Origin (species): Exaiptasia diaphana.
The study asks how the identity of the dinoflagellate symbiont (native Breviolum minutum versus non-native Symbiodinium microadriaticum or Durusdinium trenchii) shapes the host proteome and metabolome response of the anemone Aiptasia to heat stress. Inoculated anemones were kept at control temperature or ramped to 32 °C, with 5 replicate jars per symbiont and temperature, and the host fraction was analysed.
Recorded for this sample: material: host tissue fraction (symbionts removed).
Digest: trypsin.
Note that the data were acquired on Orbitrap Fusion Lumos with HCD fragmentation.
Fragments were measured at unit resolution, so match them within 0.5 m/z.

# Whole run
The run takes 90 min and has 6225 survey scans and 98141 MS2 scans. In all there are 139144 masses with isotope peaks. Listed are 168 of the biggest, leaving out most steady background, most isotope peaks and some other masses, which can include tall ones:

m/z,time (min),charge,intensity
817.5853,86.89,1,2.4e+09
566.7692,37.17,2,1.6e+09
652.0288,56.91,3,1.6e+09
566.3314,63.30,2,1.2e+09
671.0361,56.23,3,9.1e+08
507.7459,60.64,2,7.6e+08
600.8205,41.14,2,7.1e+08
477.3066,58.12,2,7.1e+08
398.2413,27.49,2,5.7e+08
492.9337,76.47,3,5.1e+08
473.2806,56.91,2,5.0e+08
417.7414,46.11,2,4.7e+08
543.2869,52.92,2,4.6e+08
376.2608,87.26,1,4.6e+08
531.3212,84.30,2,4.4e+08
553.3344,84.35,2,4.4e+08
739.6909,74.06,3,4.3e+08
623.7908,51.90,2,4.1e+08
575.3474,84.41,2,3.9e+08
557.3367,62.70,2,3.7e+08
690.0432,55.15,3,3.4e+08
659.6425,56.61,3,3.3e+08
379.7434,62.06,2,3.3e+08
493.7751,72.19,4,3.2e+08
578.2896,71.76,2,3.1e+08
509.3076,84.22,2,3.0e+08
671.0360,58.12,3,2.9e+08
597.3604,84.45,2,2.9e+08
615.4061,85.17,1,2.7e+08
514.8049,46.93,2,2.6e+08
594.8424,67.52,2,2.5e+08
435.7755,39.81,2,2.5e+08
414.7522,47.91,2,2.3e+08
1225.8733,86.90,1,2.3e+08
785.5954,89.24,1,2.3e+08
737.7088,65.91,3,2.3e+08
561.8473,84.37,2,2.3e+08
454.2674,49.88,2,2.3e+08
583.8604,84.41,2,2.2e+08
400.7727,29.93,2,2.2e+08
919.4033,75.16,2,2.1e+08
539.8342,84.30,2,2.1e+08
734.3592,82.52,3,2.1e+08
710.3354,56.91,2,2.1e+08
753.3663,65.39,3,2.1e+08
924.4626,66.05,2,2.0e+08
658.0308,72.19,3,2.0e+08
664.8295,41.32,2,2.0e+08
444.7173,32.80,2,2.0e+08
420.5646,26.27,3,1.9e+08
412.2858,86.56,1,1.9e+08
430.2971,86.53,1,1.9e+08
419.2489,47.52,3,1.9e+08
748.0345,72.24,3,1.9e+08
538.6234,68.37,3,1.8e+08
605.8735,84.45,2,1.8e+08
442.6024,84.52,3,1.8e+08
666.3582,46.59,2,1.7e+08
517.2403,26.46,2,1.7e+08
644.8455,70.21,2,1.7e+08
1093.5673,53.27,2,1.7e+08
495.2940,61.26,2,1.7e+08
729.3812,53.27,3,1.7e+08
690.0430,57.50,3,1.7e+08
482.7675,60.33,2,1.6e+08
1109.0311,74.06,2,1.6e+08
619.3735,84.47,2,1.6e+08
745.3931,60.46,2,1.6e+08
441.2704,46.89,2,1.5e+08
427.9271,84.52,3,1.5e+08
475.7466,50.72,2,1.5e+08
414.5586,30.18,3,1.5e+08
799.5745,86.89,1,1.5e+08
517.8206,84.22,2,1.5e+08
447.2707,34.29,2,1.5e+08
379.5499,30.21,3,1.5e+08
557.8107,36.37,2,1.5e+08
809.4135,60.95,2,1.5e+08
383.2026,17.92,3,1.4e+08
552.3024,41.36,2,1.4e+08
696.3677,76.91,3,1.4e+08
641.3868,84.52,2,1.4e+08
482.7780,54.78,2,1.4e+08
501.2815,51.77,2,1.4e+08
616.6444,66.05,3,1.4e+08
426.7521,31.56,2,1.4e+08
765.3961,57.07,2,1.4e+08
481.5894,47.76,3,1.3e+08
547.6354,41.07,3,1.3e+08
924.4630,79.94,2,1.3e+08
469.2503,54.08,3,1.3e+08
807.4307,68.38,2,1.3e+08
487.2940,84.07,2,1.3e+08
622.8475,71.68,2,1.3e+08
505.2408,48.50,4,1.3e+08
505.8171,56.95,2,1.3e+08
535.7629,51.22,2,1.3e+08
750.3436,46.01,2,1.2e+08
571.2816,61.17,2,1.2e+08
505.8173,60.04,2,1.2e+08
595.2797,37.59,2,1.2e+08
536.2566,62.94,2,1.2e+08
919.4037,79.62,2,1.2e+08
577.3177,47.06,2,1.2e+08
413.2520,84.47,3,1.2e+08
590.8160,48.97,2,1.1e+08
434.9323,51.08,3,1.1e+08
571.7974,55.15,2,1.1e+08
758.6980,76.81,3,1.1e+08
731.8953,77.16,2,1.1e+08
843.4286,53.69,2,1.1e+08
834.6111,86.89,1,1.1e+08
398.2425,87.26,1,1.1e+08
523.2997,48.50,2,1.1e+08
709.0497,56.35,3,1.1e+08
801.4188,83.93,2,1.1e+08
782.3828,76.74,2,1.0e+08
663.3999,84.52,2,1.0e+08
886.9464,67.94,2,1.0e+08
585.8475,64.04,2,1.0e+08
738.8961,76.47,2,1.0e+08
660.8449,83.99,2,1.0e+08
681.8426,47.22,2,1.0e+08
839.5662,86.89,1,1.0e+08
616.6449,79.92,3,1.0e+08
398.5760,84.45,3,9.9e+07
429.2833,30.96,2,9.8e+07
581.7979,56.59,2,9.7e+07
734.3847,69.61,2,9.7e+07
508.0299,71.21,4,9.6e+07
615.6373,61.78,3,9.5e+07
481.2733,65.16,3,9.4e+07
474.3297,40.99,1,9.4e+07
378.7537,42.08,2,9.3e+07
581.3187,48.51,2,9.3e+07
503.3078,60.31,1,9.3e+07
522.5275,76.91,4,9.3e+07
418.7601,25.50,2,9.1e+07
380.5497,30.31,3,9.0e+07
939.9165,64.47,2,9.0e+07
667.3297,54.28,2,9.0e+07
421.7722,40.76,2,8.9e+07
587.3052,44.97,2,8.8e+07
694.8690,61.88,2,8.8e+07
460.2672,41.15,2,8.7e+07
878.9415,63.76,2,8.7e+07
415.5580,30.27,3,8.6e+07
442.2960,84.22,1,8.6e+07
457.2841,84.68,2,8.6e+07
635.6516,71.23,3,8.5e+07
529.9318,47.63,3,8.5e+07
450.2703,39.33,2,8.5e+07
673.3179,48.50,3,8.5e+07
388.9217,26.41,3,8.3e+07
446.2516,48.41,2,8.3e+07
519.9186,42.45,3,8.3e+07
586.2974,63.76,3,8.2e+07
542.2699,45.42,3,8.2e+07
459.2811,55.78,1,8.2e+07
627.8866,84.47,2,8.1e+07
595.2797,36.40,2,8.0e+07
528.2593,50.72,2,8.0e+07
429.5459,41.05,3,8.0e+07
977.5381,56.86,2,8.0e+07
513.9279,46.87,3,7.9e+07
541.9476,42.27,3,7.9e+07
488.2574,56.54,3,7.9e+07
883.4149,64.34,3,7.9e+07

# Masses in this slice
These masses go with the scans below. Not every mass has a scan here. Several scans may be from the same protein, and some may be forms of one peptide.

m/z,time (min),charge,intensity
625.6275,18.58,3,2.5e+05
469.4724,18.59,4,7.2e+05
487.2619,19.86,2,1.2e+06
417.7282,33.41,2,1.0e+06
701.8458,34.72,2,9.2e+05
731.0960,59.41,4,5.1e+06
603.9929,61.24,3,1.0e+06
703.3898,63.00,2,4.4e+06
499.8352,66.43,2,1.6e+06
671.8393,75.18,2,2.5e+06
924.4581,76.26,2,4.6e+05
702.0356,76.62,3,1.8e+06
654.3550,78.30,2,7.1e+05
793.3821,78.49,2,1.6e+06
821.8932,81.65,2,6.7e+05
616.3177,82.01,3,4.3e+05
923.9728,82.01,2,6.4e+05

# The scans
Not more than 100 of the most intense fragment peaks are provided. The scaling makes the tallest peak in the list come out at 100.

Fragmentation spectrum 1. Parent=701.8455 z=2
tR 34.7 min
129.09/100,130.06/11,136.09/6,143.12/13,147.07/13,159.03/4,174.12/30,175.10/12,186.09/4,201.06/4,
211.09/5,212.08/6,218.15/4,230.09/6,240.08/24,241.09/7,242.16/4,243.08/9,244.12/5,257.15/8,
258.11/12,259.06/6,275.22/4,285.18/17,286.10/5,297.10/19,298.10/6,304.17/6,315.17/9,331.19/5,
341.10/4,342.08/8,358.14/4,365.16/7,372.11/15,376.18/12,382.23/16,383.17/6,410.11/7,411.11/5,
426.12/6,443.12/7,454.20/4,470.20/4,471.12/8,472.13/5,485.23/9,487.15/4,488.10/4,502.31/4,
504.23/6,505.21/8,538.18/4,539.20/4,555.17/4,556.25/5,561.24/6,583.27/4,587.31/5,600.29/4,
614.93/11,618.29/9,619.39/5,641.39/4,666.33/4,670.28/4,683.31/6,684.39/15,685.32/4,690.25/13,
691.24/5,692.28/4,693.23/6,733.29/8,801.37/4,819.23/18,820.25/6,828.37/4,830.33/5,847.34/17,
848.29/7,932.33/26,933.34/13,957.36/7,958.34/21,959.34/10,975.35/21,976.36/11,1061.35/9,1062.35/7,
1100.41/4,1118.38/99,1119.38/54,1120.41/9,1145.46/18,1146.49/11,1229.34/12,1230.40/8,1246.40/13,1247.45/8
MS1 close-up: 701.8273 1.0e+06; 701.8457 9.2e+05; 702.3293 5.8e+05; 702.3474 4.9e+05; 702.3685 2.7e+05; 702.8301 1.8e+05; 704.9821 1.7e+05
Peaks accounted for: 147.07 = y1+ +K; 275.22 = y2+ +Q; 376.18 = y3+ +T; 505.21 = y4+ +E; 618.29 = y5+ +L; 733.29 = y6+ +D; 847.34 = y7+ +N; 975.35 = y8+ +Q; 1145.46 = y10+ +GI; 315.17 = b3+ +EQG; 556.25 = b5+ +IQ; 670.28 = b6+ +N; 129.09 = y1-H2O+; 257.15 = y2-H2O+; 487.15 = y4-H2O+; 600.29 = y5-H2O+; 830.33 = y7-NH3+; 957.36 = y8-H2O+; 240.08 = b2-H2O+; 297.10 = b3-H2O+; 410.11 = b4-H2O+; 538.18 = b5-H2O+; 539.20 = b5-NH3+; 230.09 = a2+; 258.11 = b2+ or y2-NH3+; 848.29 = y7+ isotope; 976.36 = y8+ isotope; 1146.49 = y10+ isotope
Peptide matches:
1. EQGIQNDLETQK | 99%
From: Enoyl-CoA hydratase (A0A913XQC7)

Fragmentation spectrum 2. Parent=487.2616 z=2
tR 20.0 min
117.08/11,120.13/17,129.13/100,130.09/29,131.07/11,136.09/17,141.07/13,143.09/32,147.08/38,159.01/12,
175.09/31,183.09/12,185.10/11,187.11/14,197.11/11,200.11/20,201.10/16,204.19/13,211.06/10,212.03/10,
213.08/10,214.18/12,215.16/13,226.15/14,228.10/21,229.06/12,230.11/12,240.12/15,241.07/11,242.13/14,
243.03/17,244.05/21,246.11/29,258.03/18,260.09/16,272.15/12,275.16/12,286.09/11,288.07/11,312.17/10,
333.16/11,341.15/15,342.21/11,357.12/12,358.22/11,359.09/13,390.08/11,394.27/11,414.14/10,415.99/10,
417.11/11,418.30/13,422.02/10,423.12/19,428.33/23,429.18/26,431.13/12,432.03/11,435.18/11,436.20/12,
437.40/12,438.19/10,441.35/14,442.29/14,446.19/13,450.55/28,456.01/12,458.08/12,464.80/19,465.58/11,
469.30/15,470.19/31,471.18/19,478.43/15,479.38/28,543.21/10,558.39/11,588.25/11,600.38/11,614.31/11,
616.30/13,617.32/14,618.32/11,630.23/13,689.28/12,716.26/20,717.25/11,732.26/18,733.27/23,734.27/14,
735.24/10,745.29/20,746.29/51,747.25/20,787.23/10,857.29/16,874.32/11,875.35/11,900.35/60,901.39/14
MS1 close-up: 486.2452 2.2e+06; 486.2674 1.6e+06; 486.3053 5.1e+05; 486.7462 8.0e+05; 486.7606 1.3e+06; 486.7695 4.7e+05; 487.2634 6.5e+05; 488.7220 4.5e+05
Peaks accounted for: none made
Peptide matches: unassigned

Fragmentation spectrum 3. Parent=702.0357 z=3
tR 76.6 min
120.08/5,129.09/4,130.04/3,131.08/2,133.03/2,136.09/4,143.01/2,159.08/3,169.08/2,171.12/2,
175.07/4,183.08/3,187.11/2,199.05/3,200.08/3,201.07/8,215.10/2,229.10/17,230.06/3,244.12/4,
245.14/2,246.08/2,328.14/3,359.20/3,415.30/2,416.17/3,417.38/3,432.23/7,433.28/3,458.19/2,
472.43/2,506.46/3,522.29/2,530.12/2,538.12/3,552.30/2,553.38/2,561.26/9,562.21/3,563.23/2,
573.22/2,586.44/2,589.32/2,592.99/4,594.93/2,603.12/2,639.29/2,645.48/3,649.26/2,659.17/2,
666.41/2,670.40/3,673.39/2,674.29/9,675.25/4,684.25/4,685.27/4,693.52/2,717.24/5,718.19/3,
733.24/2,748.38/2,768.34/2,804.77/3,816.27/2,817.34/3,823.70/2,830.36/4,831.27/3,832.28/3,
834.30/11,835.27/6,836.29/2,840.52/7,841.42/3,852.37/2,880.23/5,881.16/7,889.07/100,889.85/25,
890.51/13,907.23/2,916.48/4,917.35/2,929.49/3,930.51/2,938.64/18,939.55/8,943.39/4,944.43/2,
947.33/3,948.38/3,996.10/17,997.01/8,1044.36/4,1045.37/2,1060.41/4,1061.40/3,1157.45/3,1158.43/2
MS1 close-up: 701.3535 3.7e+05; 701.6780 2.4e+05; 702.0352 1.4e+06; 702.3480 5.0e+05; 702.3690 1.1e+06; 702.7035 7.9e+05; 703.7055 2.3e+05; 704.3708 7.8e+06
Peaks accounted for: 175.07 = y1+ +R; 432.23 = y4+ +GLS; 561.26 = y5+ +E; 674.29 = y6+ +L; 834.30 = y7+ +C[+57.0215]; 947.33 = y8+ +L; 1060.41 = y9+ +L; 889.07 = y15++; 938.64 = y16++ +V; 996.10 = y17++ +D; 229.10 = b2+ +ID; 328.14 = b3+ +V; 1044.36 = b9+; 201.07 = a2+; 136.09 = imm. Y; 433.28 = y4+ isotope; 562.21 = y5+ isotope; 675.25 = y6+ isotope; 835.27 = y7+ isotope; 1045.37 = b9+ isotope; 1061.40 = y9+ isotope
Peptide matches:
1. IDVPANRYDLLC[+57.0215]LEGLSR | 99%
From: Phenylalanine--tRNA ligase beta subunit (A0A913X9C0)

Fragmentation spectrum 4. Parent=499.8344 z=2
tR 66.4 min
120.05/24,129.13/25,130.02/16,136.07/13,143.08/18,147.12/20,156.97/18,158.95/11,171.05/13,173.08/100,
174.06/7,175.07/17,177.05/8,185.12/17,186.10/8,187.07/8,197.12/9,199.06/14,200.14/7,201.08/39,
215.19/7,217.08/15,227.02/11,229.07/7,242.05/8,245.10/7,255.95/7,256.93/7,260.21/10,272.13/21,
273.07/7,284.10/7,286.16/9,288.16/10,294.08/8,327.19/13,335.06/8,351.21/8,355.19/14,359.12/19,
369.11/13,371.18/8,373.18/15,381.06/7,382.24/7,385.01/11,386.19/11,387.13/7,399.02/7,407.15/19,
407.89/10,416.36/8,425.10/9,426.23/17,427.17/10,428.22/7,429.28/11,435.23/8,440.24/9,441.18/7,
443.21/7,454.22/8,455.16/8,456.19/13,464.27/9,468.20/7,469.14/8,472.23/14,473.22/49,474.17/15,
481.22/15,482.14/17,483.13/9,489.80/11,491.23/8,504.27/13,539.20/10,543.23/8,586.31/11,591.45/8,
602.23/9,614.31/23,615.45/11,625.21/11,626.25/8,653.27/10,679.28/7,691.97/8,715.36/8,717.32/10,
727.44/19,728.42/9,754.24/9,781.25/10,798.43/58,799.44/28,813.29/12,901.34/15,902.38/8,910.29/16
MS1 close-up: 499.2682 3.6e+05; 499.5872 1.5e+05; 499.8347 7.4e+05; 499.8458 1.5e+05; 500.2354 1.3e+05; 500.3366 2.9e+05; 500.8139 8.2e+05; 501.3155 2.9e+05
Peaks accounted for: 147.12 = y1+ +K; 260.21 = y2+ +I; 373.18 = y3+ +I; 472.23 = y4+ +V; 543.23 = y5+ +A; 614.31 = y6+ +A; 727.44 = y7+ +L; 798.43 = y8+ +A; 201.08 = b2+ +SI; 272.13 = b3+ +A; 456.19 = b5+ +LA; 242.05 = y2-H2O+; 355.19 = y3-H2O+; 454.22 = y4-H2O+; 173.08 = a2+; 615.45 = y6+ isotope; 728.42 = y7+ isotope; 799.44 = y8+ isotope
Peptide matches:
1. SIALAAVIIK | 99%
From: Actinoporin (A0A2Z2DZ39)

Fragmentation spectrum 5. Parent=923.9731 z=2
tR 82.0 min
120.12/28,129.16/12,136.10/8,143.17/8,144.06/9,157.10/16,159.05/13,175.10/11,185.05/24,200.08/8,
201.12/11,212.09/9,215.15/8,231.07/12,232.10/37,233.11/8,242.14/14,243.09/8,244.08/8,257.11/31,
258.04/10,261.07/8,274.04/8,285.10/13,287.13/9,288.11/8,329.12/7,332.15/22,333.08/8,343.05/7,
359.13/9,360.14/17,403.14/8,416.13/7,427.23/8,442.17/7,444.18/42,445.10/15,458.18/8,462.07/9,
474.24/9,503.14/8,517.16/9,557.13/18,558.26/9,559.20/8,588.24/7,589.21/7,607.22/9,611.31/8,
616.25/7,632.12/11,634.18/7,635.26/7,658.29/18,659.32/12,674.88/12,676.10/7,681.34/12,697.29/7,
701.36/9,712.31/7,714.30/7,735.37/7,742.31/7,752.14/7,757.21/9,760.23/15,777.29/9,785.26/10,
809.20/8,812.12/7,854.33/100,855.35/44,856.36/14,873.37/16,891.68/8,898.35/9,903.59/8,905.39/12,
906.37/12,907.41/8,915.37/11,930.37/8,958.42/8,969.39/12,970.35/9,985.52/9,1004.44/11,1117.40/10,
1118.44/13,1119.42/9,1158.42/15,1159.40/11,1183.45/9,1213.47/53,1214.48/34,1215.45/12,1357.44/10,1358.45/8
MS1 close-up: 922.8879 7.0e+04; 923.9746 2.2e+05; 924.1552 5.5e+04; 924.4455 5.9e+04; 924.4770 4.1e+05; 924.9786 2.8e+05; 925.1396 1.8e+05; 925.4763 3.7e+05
Peaks accounted for: 175.10 = y1+ +R; 232.10 = y2+ +G; 444.18 = y4+ +PD; 557.13 = y5+ +L; 658.29 = y6+ +T; 854.33 = y8+ +PV; 969.39 = y9+ +D; 1213.47 = y11+ +PF; 607.22 = y11++; 185.05 = b2+ +AI; 332.15 = b3+ +F; 403.14 = b4+ +A; 634.18 = b7+ +SGS; 215.15 = y2-NH3+; 329.12 = y3-H2O+; 616.25 = b7-H2O+; 157.10 = a2+ or y1-H2O+; 120.12 = imm. F; 445.10 = y4+ isotope; 855.35 = y8+ isotope; 970.35 = y9+ isotope; 1214.48 = y11+ isotope
Peptide matches:
1. AIFASGSPFDPVTLPDGR | 99%
From: Malic enzyme (A0A913WQE1)

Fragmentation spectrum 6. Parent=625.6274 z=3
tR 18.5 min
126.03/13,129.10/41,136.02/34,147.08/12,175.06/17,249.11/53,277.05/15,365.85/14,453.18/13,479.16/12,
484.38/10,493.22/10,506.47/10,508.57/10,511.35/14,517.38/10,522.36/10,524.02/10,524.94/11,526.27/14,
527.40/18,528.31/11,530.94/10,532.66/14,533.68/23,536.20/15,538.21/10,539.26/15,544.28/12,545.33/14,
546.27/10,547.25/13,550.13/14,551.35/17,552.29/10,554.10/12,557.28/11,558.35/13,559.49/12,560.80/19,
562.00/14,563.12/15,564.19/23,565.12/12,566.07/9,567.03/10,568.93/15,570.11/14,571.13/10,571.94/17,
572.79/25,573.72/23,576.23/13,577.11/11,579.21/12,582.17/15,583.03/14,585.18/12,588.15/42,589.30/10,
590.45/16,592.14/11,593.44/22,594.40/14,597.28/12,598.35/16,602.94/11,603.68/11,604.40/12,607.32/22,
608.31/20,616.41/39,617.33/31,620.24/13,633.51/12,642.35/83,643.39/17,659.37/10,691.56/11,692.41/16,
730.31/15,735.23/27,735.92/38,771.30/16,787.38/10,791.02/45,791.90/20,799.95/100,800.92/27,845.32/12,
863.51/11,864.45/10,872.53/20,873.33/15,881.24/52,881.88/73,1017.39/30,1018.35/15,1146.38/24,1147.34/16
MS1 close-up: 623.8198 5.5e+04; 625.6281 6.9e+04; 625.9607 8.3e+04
Peaks accounted for: 175.06 = y1+ +R; 545.33 = y4+ +QNK; 659.37 = y5+ +N; 730.31 = y6+ +A; 845.32 = y7+ +D; 1017.39 = y9+ +GD; 1146.38 = y10+ +E; 642.35 = y11++ +H; 799.95 = y14++ +ESV; 881.88 = y15++ +Y; 588.15 = y15+++; 277.05 = b2+ +IY; 493.22 = b4+ +ES; 791.02 = y14-H2O++; 249.11 = a2+; 136.02 = imm. Y; 1018.35 = y9+ isotope; 1147.34 = y10+ isotope
Peptide matches:
1. IYESVHEGDDANQNKR | 99%
From: Class II aldolase/adducin N-terminal domain-containing protein (A0A913WXJ3)

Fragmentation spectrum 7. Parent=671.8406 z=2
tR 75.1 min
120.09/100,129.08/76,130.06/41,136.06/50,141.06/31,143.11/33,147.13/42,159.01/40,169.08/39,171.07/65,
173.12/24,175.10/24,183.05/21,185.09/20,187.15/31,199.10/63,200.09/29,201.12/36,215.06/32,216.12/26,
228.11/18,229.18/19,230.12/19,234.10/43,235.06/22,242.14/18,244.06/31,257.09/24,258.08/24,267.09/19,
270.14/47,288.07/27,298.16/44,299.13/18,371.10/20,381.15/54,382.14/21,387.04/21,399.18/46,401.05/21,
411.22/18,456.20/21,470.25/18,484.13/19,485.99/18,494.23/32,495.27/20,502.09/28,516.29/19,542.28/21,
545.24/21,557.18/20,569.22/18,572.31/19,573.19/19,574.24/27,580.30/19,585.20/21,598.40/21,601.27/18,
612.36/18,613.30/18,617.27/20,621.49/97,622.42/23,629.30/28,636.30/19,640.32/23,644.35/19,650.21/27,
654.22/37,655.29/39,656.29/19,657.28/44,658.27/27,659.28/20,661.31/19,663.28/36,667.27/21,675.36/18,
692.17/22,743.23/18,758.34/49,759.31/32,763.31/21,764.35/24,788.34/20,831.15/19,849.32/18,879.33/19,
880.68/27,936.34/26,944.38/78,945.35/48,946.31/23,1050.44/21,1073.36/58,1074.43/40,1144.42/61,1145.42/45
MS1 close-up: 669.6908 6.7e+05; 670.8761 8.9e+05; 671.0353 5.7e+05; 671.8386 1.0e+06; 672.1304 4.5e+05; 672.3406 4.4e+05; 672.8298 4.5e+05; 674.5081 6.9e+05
Peaks accounted for: 147.13 = y1+ +K; 234.10 = y2+ +S; 381.15 = y3+ +F; 494.23 = y4+ +L; 657.28 = y5+ +Y; 758.34 = y6+ +T; 944.38 = y7+ +W; 1073.36 = y8+ +E; 1144.42 = y9+ +A; 621.49 = y10++ +P; 199.10 = b2+ +TP; 270.14 = b3+ +A; 399.18 = b4+ +E; 585.20 = b5+ +W; 849.32 = b7+ +TY; 129.08 = y1-H2O+; 640.32 = y5-NH3+; 171.07 = a2+; 242.14 = a3+; 371.10 = a4+; 120.09 = imm. F; 136.06 = imm. Y; 159.01 = imm. W; 945.35 = y7+ isotope; 1074.43 = y8+ isotope; 1145.42 = y9+ isotope
Peptide matches:
1. TPAEWTYLFSK | 99%
From: Phospholipase B-like (A0A913YW97)

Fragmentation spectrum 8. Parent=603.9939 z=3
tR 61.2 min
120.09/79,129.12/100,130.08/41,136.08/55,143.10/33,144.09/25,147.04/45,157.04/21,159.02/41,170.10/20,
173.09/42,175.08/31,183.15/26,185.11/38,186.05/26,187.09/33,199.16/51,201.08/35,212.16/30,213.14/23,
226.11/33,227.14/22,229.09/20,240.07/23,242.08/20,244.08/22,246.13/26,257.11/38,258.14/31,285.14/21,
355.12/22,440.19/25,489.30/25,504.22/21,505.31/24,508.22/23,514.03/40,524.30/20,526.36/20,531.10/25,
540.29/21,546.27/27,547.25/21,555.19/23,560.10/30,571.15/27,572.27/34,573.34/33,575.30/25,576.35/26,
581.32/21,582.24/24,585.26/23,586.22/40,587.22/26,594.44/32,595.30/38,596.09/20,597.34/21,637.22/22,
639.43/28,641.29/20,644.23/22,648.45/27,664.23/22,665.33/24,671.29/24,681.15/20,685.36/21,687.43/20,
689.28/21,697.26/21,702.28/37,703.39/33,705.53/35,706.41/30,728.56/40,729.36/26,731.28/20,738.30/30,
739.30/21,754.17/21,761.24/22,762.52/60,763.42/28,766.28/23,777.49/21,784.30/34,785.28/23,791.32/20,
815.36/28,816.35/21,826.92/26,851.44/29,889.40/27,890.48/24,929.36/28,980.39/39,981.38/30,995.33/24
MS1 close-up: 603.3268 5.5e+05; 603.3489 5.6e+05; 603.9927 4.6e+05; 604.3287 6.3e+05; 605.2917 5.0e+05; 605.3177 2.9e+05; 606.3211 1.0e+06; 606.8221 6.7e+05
Peaks accounted for: 147.04 = y1+ +K; 246.13 = y2+ +V; 702.28 = y6+; 815.36 = y7+ +I; 929.36 = y8+ +N; 514.03 = y9++ +P; 671.29 = y12++ +LDS; 728.56 = y13++ +N; 355.12 = b3+ +KEP; 582.24 = b5+ +NL; 697.26 = b6+ +D; 784.30 = b7+ +S; 995.33 = b9+ +PN; 129.12 = y1-H2O+; 685.36 = y6-NH3+; 240.07 = b2-H2O+; 766.28 = b7-H2O+
Peptide matches:
1. KEPNLDSPNIEDVIVK | 99%
From: Class II aldolase/adducin N-terminal domain-containing protein (A0A913WXJ3)

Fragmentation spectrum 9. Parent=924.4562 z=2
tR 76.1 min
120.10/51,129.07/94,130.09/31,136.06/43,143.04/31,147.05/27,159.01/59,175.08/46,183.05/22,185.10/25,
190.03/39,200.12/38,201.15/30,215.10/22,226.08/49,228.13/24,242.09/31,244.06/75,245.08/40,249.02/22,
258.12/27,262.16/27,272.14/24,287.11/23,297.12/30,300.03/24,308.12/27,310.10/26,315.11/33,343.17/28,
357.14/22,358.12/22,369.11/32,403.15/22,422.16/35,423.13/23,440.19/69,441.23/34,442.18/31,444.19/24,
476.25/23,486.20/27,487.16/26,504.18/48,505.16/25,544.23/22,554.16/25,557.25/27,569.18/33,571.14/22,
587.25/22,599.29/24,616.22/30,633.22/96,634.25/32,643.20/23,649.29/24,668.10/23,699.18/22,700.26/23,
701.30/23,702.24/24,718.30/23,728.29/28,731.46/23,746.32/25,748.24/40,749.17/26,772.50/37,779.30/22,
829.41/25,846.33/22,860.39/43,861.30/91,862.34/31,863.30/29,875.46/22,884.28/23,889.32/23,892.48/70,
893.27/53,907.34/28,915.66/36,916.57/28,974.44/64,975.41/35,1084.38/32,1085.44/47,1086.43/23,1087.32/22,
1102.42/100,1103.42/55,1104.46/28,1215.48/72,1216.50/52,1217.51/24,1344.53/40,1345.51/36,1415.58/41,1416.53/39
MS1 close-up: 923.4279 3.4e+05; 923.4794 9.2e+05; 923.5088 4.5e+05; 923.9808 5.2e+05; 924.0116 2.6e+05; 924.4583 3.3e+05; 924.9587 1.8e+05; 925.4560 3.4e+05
Peaks accounted for: 175.08 = y1+ +R; 262.16 = y2+ +S; 504.18 = y4+ +EL; 633.22 = y5+ +E; 748.24 = y6+ +D; 861.30 = y7+ +L; 974.44 = y8+ +I; 1102.42 = y9+ +Q; 1415.58 = y12+ +AEI; 772.50 = y13++ +K; 190.03 = b1+ +[+42.0106]-M[+15.9949]; 746.32 = b6+; 357.14 = y3-H2O+; 728.29 = b6-H2O+; 718.30 = a6+; 846.33 = a7+; 486.20 = y4-H2O+ or b4-H2O+; 616.22 = y5-NH3+ or b5-NH3+; 1215.48 = y10+ or b10+; 1344.53 = y11+ or b11+; 915.66 = prec-H2O++; 634.25 = y5+ isotope; 862.34 = y7+ isotope; 975.41 = y8+ isotope; 1103.42 = y9+ isotope; 1416.53 = y12+ isotope
Peptide matches:
1. [+42.0106]-M[+15.9949]DKAEIQILDEELSR | 99%
From: Death domain-containing protein (A0A913XEY1)

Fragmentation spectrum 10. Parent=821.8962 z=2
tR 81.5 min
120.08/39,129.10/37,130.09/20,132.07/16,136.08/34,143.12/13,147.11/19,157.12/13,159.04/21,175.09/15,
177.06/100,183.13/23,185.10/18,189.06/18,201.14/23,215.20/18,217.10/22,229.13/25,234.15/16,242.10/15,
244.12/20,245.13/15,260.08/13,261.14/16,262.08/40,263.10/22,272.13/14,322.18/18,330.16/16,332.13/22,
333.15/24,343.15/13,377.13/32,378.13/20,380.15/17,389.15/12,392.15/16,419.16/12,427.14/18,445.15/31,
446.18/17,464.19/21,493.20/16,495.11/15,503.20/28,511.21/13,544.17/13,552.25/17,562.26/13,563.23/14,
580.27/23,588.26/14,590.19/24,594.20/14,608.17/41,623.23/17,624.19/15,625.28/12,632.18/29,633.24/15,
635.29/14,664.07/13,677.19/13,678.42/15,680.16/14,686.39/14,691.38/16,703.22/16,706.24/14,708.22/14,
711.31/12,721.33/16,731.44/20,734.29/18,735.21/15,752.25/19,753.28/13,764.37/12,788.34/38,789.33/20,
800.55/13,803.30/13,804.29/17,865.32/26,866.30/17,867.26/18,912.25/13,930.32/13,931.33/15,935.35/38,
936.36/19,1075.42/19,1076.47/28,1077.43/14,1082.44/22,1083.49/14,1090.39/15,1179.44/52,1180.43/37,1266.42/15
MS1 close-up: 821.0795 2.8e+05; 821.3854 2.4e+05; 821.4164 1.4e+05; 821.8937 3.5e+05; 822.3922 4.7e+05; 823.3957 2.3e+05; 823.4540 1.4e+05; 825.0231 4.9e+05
Peaks accounted for: 147.11 = y1+ +K; 333.15 = y3+ +AD; 503.20 = y5+ +GI; 632.18 = y6+ +E; 731.44 = y7+ +V; 788.34 = y8+ +G; 935.35 = y9+ +F; 1082.44 = y10+ +F; 1266.42 = y12+ +SP; 691.38 = y13++ +D; 377.13 = b3+ +[+57.0215]-FGD; 464.19 = b4+ +S; 708.22 = b6+ +PF; 912.25 = b8+ +FG; 129.10 = y1-H2O+; 177.06 = a1+; 234.15 = a2+; 244.12 = b2-H2O+ or y2-H2O+; 262.08 = y2+ or b2+; 1179.44 = y11+ or b11-H2O+; 120.08 = imm. F; 633.24 = y6+ isotope; 789.33 = y8+ isotope; 936.36 = y9+ isotope; 1083.49 = y10+ isotope
Peptide matches:
1. [+57.0215]-FGDSPFFGVEGIADK | 70%
From: MOSC domain-containing protein (A0A913WW23), if the peptide is right

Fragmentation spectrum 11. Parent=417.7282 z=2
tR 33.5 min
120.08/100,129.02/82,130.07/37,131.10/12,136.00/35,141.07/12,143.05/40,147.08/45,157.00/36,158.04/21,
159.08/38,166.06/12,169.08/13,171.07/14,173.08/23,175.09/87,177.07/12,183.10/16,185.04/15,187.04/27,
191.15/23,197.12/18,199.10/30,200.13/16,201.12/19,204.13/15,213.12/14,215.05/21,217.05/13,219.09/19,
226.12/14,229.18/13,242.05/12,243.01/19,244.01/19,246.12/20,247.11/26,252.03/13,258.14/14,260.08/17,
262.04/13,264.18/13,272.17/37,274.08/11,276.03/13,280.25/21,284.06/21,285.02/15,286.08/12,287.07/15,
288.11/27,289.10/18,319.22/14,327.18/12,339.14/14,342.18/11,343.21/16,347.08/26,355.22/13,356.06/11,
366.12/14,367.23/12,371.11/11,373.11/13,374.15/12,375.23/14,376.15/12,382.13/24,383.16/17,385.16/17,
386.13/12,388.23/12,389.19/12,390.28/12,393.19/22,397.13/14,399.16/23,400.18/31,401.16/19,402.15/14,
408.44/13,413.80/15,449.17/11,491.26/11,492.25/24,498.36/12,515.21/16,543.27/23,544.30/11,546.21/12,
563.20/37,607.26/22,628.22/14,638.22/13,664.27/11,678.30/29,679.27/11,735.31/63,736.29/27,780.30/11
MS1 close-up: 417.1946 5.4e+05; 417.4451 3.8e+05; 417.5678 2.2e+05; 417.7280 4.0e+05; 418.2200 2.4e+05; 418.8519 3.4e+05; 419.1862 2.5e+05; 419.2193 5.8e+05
Peaks accounted for: 175.09 = y1+ +R; 246.12 = y2+ +A; 393.19 = y3+ +F; 492.25 = y4+ +V; 563.20 = y5+ +A; 678.30 = y6+ +D; 735.31 = y7+ +G; 157.00 = b2+ +VG; 272.17 = b3+ +D; 343.21 = b4+ +A; 129.02 = a2+; 120.08 = imm. F; 679.27 = y6+ isotope; 736.29 = y7+ isotope
Peptide matches:
1. VGDAVFAR | 98%
From: MOSC domain-containing protein (A0A913WW23)

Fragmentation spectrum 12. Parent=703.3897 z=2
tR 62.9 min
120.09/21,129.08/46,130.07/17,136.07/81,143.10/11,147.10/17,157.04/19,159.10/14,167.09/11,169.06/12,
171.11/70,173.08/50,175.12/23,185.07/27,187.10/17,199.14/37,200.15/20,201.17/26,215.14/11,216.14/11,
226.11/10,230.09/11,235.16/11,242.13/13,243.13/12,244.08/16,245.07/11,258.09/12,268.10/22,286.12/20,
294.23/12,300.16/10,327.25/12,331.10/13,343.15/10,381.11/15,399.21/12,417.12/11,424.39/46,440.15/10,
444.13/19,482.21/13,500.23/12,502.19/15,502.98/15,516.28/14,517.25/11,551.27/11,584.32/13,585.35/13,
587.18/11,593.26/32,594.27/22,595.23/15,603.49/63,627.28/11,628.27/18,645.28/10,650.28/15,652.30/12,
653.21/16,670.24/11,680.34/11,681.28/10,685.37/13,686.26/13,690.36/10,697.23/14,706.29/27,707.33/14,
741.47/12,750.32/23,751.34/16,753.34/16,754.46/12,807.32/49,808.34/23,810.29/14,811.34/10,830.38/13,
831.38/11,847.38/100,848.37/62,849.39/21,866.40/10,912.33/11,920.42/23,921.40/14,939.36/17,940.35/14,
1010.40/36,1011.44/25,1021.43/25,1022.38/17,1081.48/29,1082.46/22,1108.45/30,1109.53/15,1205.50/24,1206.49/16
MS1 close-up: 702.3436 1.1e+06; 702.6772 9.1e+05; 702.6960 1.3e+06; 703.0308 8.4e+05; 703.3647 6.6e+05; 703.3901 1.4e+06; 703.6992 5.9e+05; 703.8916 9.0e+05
Peaks accounted for: 147.10 = y1+ +K; 294.23 = y2+ +F; 593.26 = y5+ +GNQ; 706.29 = y6+ +I; 807.32 = y7+ +T; 920.42 = y8+ +L; 1021.43 = y9+ +T; 1108.45 = y10+ +S; 1205.50 = y11+ +P; 603.49 = y11++; 201.17 = b2+ +SI; 129.08 = y1-H2O+; 173.08 = a2+; 120.09 = imm. F; 707.33 = y6+ isotope; 808.34 = y7+ isotope; 921.40 = y8+ isotope; 1022.38 = y9+ isotope; 1109.53 = y10+ isotope; 1206.49 = y11+ isotope
Peptide matches:
1. SIPSTLTIGNQFK | 98%
From: Phenylalanine--tRNA ligase beta subunit (A0A913X9C0)

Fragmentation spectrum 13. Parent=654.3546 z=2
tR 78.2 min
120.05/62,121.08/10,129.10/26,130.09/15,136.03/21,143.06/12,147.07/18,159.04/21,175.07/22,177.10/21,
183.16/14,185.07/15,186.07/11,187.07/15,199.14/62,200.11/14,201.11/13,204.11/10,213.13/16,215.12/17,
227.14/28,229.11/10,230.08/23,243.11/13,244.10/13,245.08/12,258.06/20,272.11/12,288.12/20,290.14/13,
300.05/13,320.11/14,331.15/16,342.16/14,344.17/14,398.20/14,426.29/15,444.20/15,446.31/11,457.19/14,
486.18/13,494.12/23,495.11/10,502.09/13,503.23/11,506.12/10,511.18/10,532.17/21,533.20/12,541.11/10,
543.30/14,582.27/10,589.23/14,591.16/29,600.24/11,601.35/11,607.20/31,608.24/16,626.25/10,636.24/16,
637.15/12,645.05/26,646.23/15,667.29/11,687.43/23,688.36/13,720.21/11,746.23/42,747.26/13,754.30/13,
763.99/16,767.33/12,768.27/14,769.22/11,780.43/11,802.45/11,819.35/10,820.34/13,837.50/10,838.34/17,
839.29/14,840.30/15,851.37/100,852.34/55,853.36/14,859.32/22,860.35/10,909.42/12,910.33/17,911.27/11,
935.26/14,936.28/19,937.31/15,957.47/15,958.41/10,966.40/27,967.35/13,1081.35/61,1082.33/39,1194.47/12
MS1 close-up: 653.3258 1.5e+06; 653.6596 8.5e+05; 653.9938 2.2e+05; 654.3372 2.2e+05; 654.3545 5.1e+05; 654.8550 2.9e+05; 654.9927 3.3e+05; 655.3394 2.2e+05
Peaks accounted for: 175.07 = y1+ +R; 331.15 = y3+ +GV; 444.20 = y4+ +I; 607.20 = y5+ +Y; 754.30 = y6+ +F; 851.37 = y7+ +P; 966.40 = y8+ +D; 1081.35 = y9+ +D; 1194.47 = y10+ +L; 227.14 = b2+ +LL; 342.16 = b3+ +D; 457.19 = b4+ +D; 199.14 = a2+; 426.29 = y4-H2O+ or y7++; 120.05 = imm. F; 136.03 = imm. Y; 608.24 = y5+ isotope; 852.34 = y7+ isotope; 967.35 = y8+ isotope; 1082.33 = y9+ isotope
Peptide matches:
1. LLDDPFYIGVR | 99%
From: Malic enzyme (A0A913WQE1)

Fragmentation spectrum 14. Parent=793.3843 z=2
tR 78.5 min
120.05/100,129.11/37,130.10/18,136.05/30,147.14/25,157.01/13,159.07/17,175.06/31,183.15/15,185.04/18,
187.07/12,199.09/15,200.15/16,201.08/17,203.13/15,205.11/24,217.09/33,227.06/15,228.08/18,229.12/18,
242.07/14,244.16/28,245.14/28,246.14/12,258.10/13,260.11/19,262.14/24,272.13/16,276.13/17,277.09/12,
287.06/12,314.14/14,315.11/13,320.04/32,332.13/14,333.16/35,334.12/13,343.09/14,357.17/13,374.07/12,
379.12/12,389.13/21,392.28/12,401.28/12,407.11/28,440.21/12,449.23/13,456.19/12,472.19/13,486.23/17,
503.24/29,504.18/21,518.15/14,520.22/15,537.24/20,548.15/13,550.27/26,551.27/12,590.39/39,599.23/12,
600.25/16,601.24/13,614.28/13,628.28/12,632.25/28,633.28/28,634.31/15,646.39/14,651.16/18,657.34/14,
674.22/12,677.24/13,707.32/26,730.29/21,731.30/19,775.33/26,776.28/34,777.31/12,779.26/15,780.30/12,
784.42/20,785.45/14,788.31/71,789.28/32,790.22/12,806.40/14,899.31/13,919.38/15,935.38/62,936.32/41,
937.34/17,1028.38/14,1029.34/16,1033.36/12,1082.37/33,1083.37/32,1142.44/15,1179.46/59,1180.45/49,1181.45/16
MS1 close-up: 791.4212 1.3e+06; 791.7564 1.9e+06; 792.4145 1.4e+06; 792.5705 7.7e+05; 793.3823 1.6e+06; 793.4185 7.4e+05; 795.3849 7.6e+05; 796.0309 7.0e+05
Peaks accounted for: 147.14 = y1+ +K; 262.14 = y2+ +D; 333.16 = y3+ +A; 503.24 = y5+ +GI; 632.25 = y6+ +E; 731.30 = y7+ +V; 788.31 = y8+ +G; 935.38 = y9+ +F; 1082.37 = y10+ +F; 1179.46 = y11+ +P; 590.39 = y11++; 205.11 = b2+ +FG; 320.04 = b3+ +D; 407.11 = b4+ +S; 651.16 = b6+ +PF; 129.11 = y1-H2O+; 187.07 = b2-H2O+; 389.13 = b4-H2O+; 379.12 = a4+; 784.42 = prec-H2O++; 789.28 = y8+ isotope; 936.32 = y9+ isotope; 1180.45 = y11+ isotope
Peptide matches:
1. FGDSPFFGVEGIADK | 99%
From: MOSC domain-containing protein (A0A913WW23)

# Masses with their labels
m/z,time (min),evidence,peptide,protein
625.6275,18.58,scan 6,IYESVHEGDDANQNKR,Class II aldolase/adducin N-terminal domain-containing protein (A0A913WXJ3)
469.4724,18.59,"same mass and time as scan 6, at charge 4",IYESVHEGDDANQNKR,Class II aldolase/adducin N-terminal domain-containing protein (A0A913WXJ3)
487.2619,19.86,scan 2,unlabelled,-
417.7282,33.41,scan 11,VGDAVFAR,MOSC domain-containing protein (A0A913WW23)
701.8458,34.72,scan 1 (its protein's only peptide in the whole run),EQGIQNDLETQK,Enoyl-CoA hydratase (A0A913XQC7) (rests on one peptide)
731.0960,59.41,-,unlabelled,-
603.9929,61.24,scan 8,KEPNLDSPNIEDVIVK,Class II aldolase/adducin N-terminal domain-containing protein (A0A913WXJ3)
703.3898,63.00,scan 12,SIPSTLTIGNQFK,Phenylalanine--tRNA ligase beta subunit (A0A913X9C0)
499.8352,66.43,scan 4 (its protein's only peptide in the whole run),SIALAAVIIK,Actinoporin (A0A2Z2DZ39) (rests on one peptide)
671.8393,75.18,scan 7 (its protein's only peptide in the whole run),TPAEWTYLFSK,Phospholipase B-like (A0A913YW97) (rests on one peptide)
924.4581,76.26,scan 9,[+42.0106]-M[+15.9949]DKAEIQILDEELSR,Death domain-containing protein (A0A913XEY1)
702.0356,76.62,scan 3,IDVPANRYDLLC[+57.0215]LEGLSR,Phenylalanine--tRNA ligase beta subunit (A0A913X9C0)
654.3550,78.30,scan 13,LLDDPFYIGVR,Malic enzyme (A0A913WQE1)
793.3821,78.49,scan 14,FGDSPFFGVEGIADK,MOSC domain-containing protein (A0A913WW23)
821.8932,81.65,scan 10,[+57.0215]-FGDSPFFGVEGIADK (uncertain),"MOSC domain-containing protein (A0A913WW23), if the peptide is right"
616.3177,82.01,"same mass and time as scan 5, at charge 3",AIFASGSPFDPVTLPDGR,Malic enzyme (A0A913WQE1)
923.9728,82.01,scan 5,AIFASGSPFDPVTLPDGR,Malic enzyme (A0A913WQE1)

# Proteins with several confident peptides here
- Scans 3 and 12: 2 peptides of Phenylalanine--tRNA ligase beta subunit (A0A913X9C0). These scans cover residues 58-75 and 373-385 of its 587 residues.
- Scans 5 and 13: 2 peptides of Malic enzyme (A0A913WQE1). These scans cover residues 259-269 and 487-504 of its 622 residues.
- Scans 6 and 8: 2 peptides of Class II aldolase/adducin N-terminal domain-containing protein (A0A913WXJ3). These scans cover residues 334-349 and 443-458 of its 573 residues.
- Scans 11 and 14: 2 peptides of MOSC domain-containing protein (A0A913WW23). These scans cover residues 296-310 and 316-323 of its 324 residues. Scan 10 may belong here too.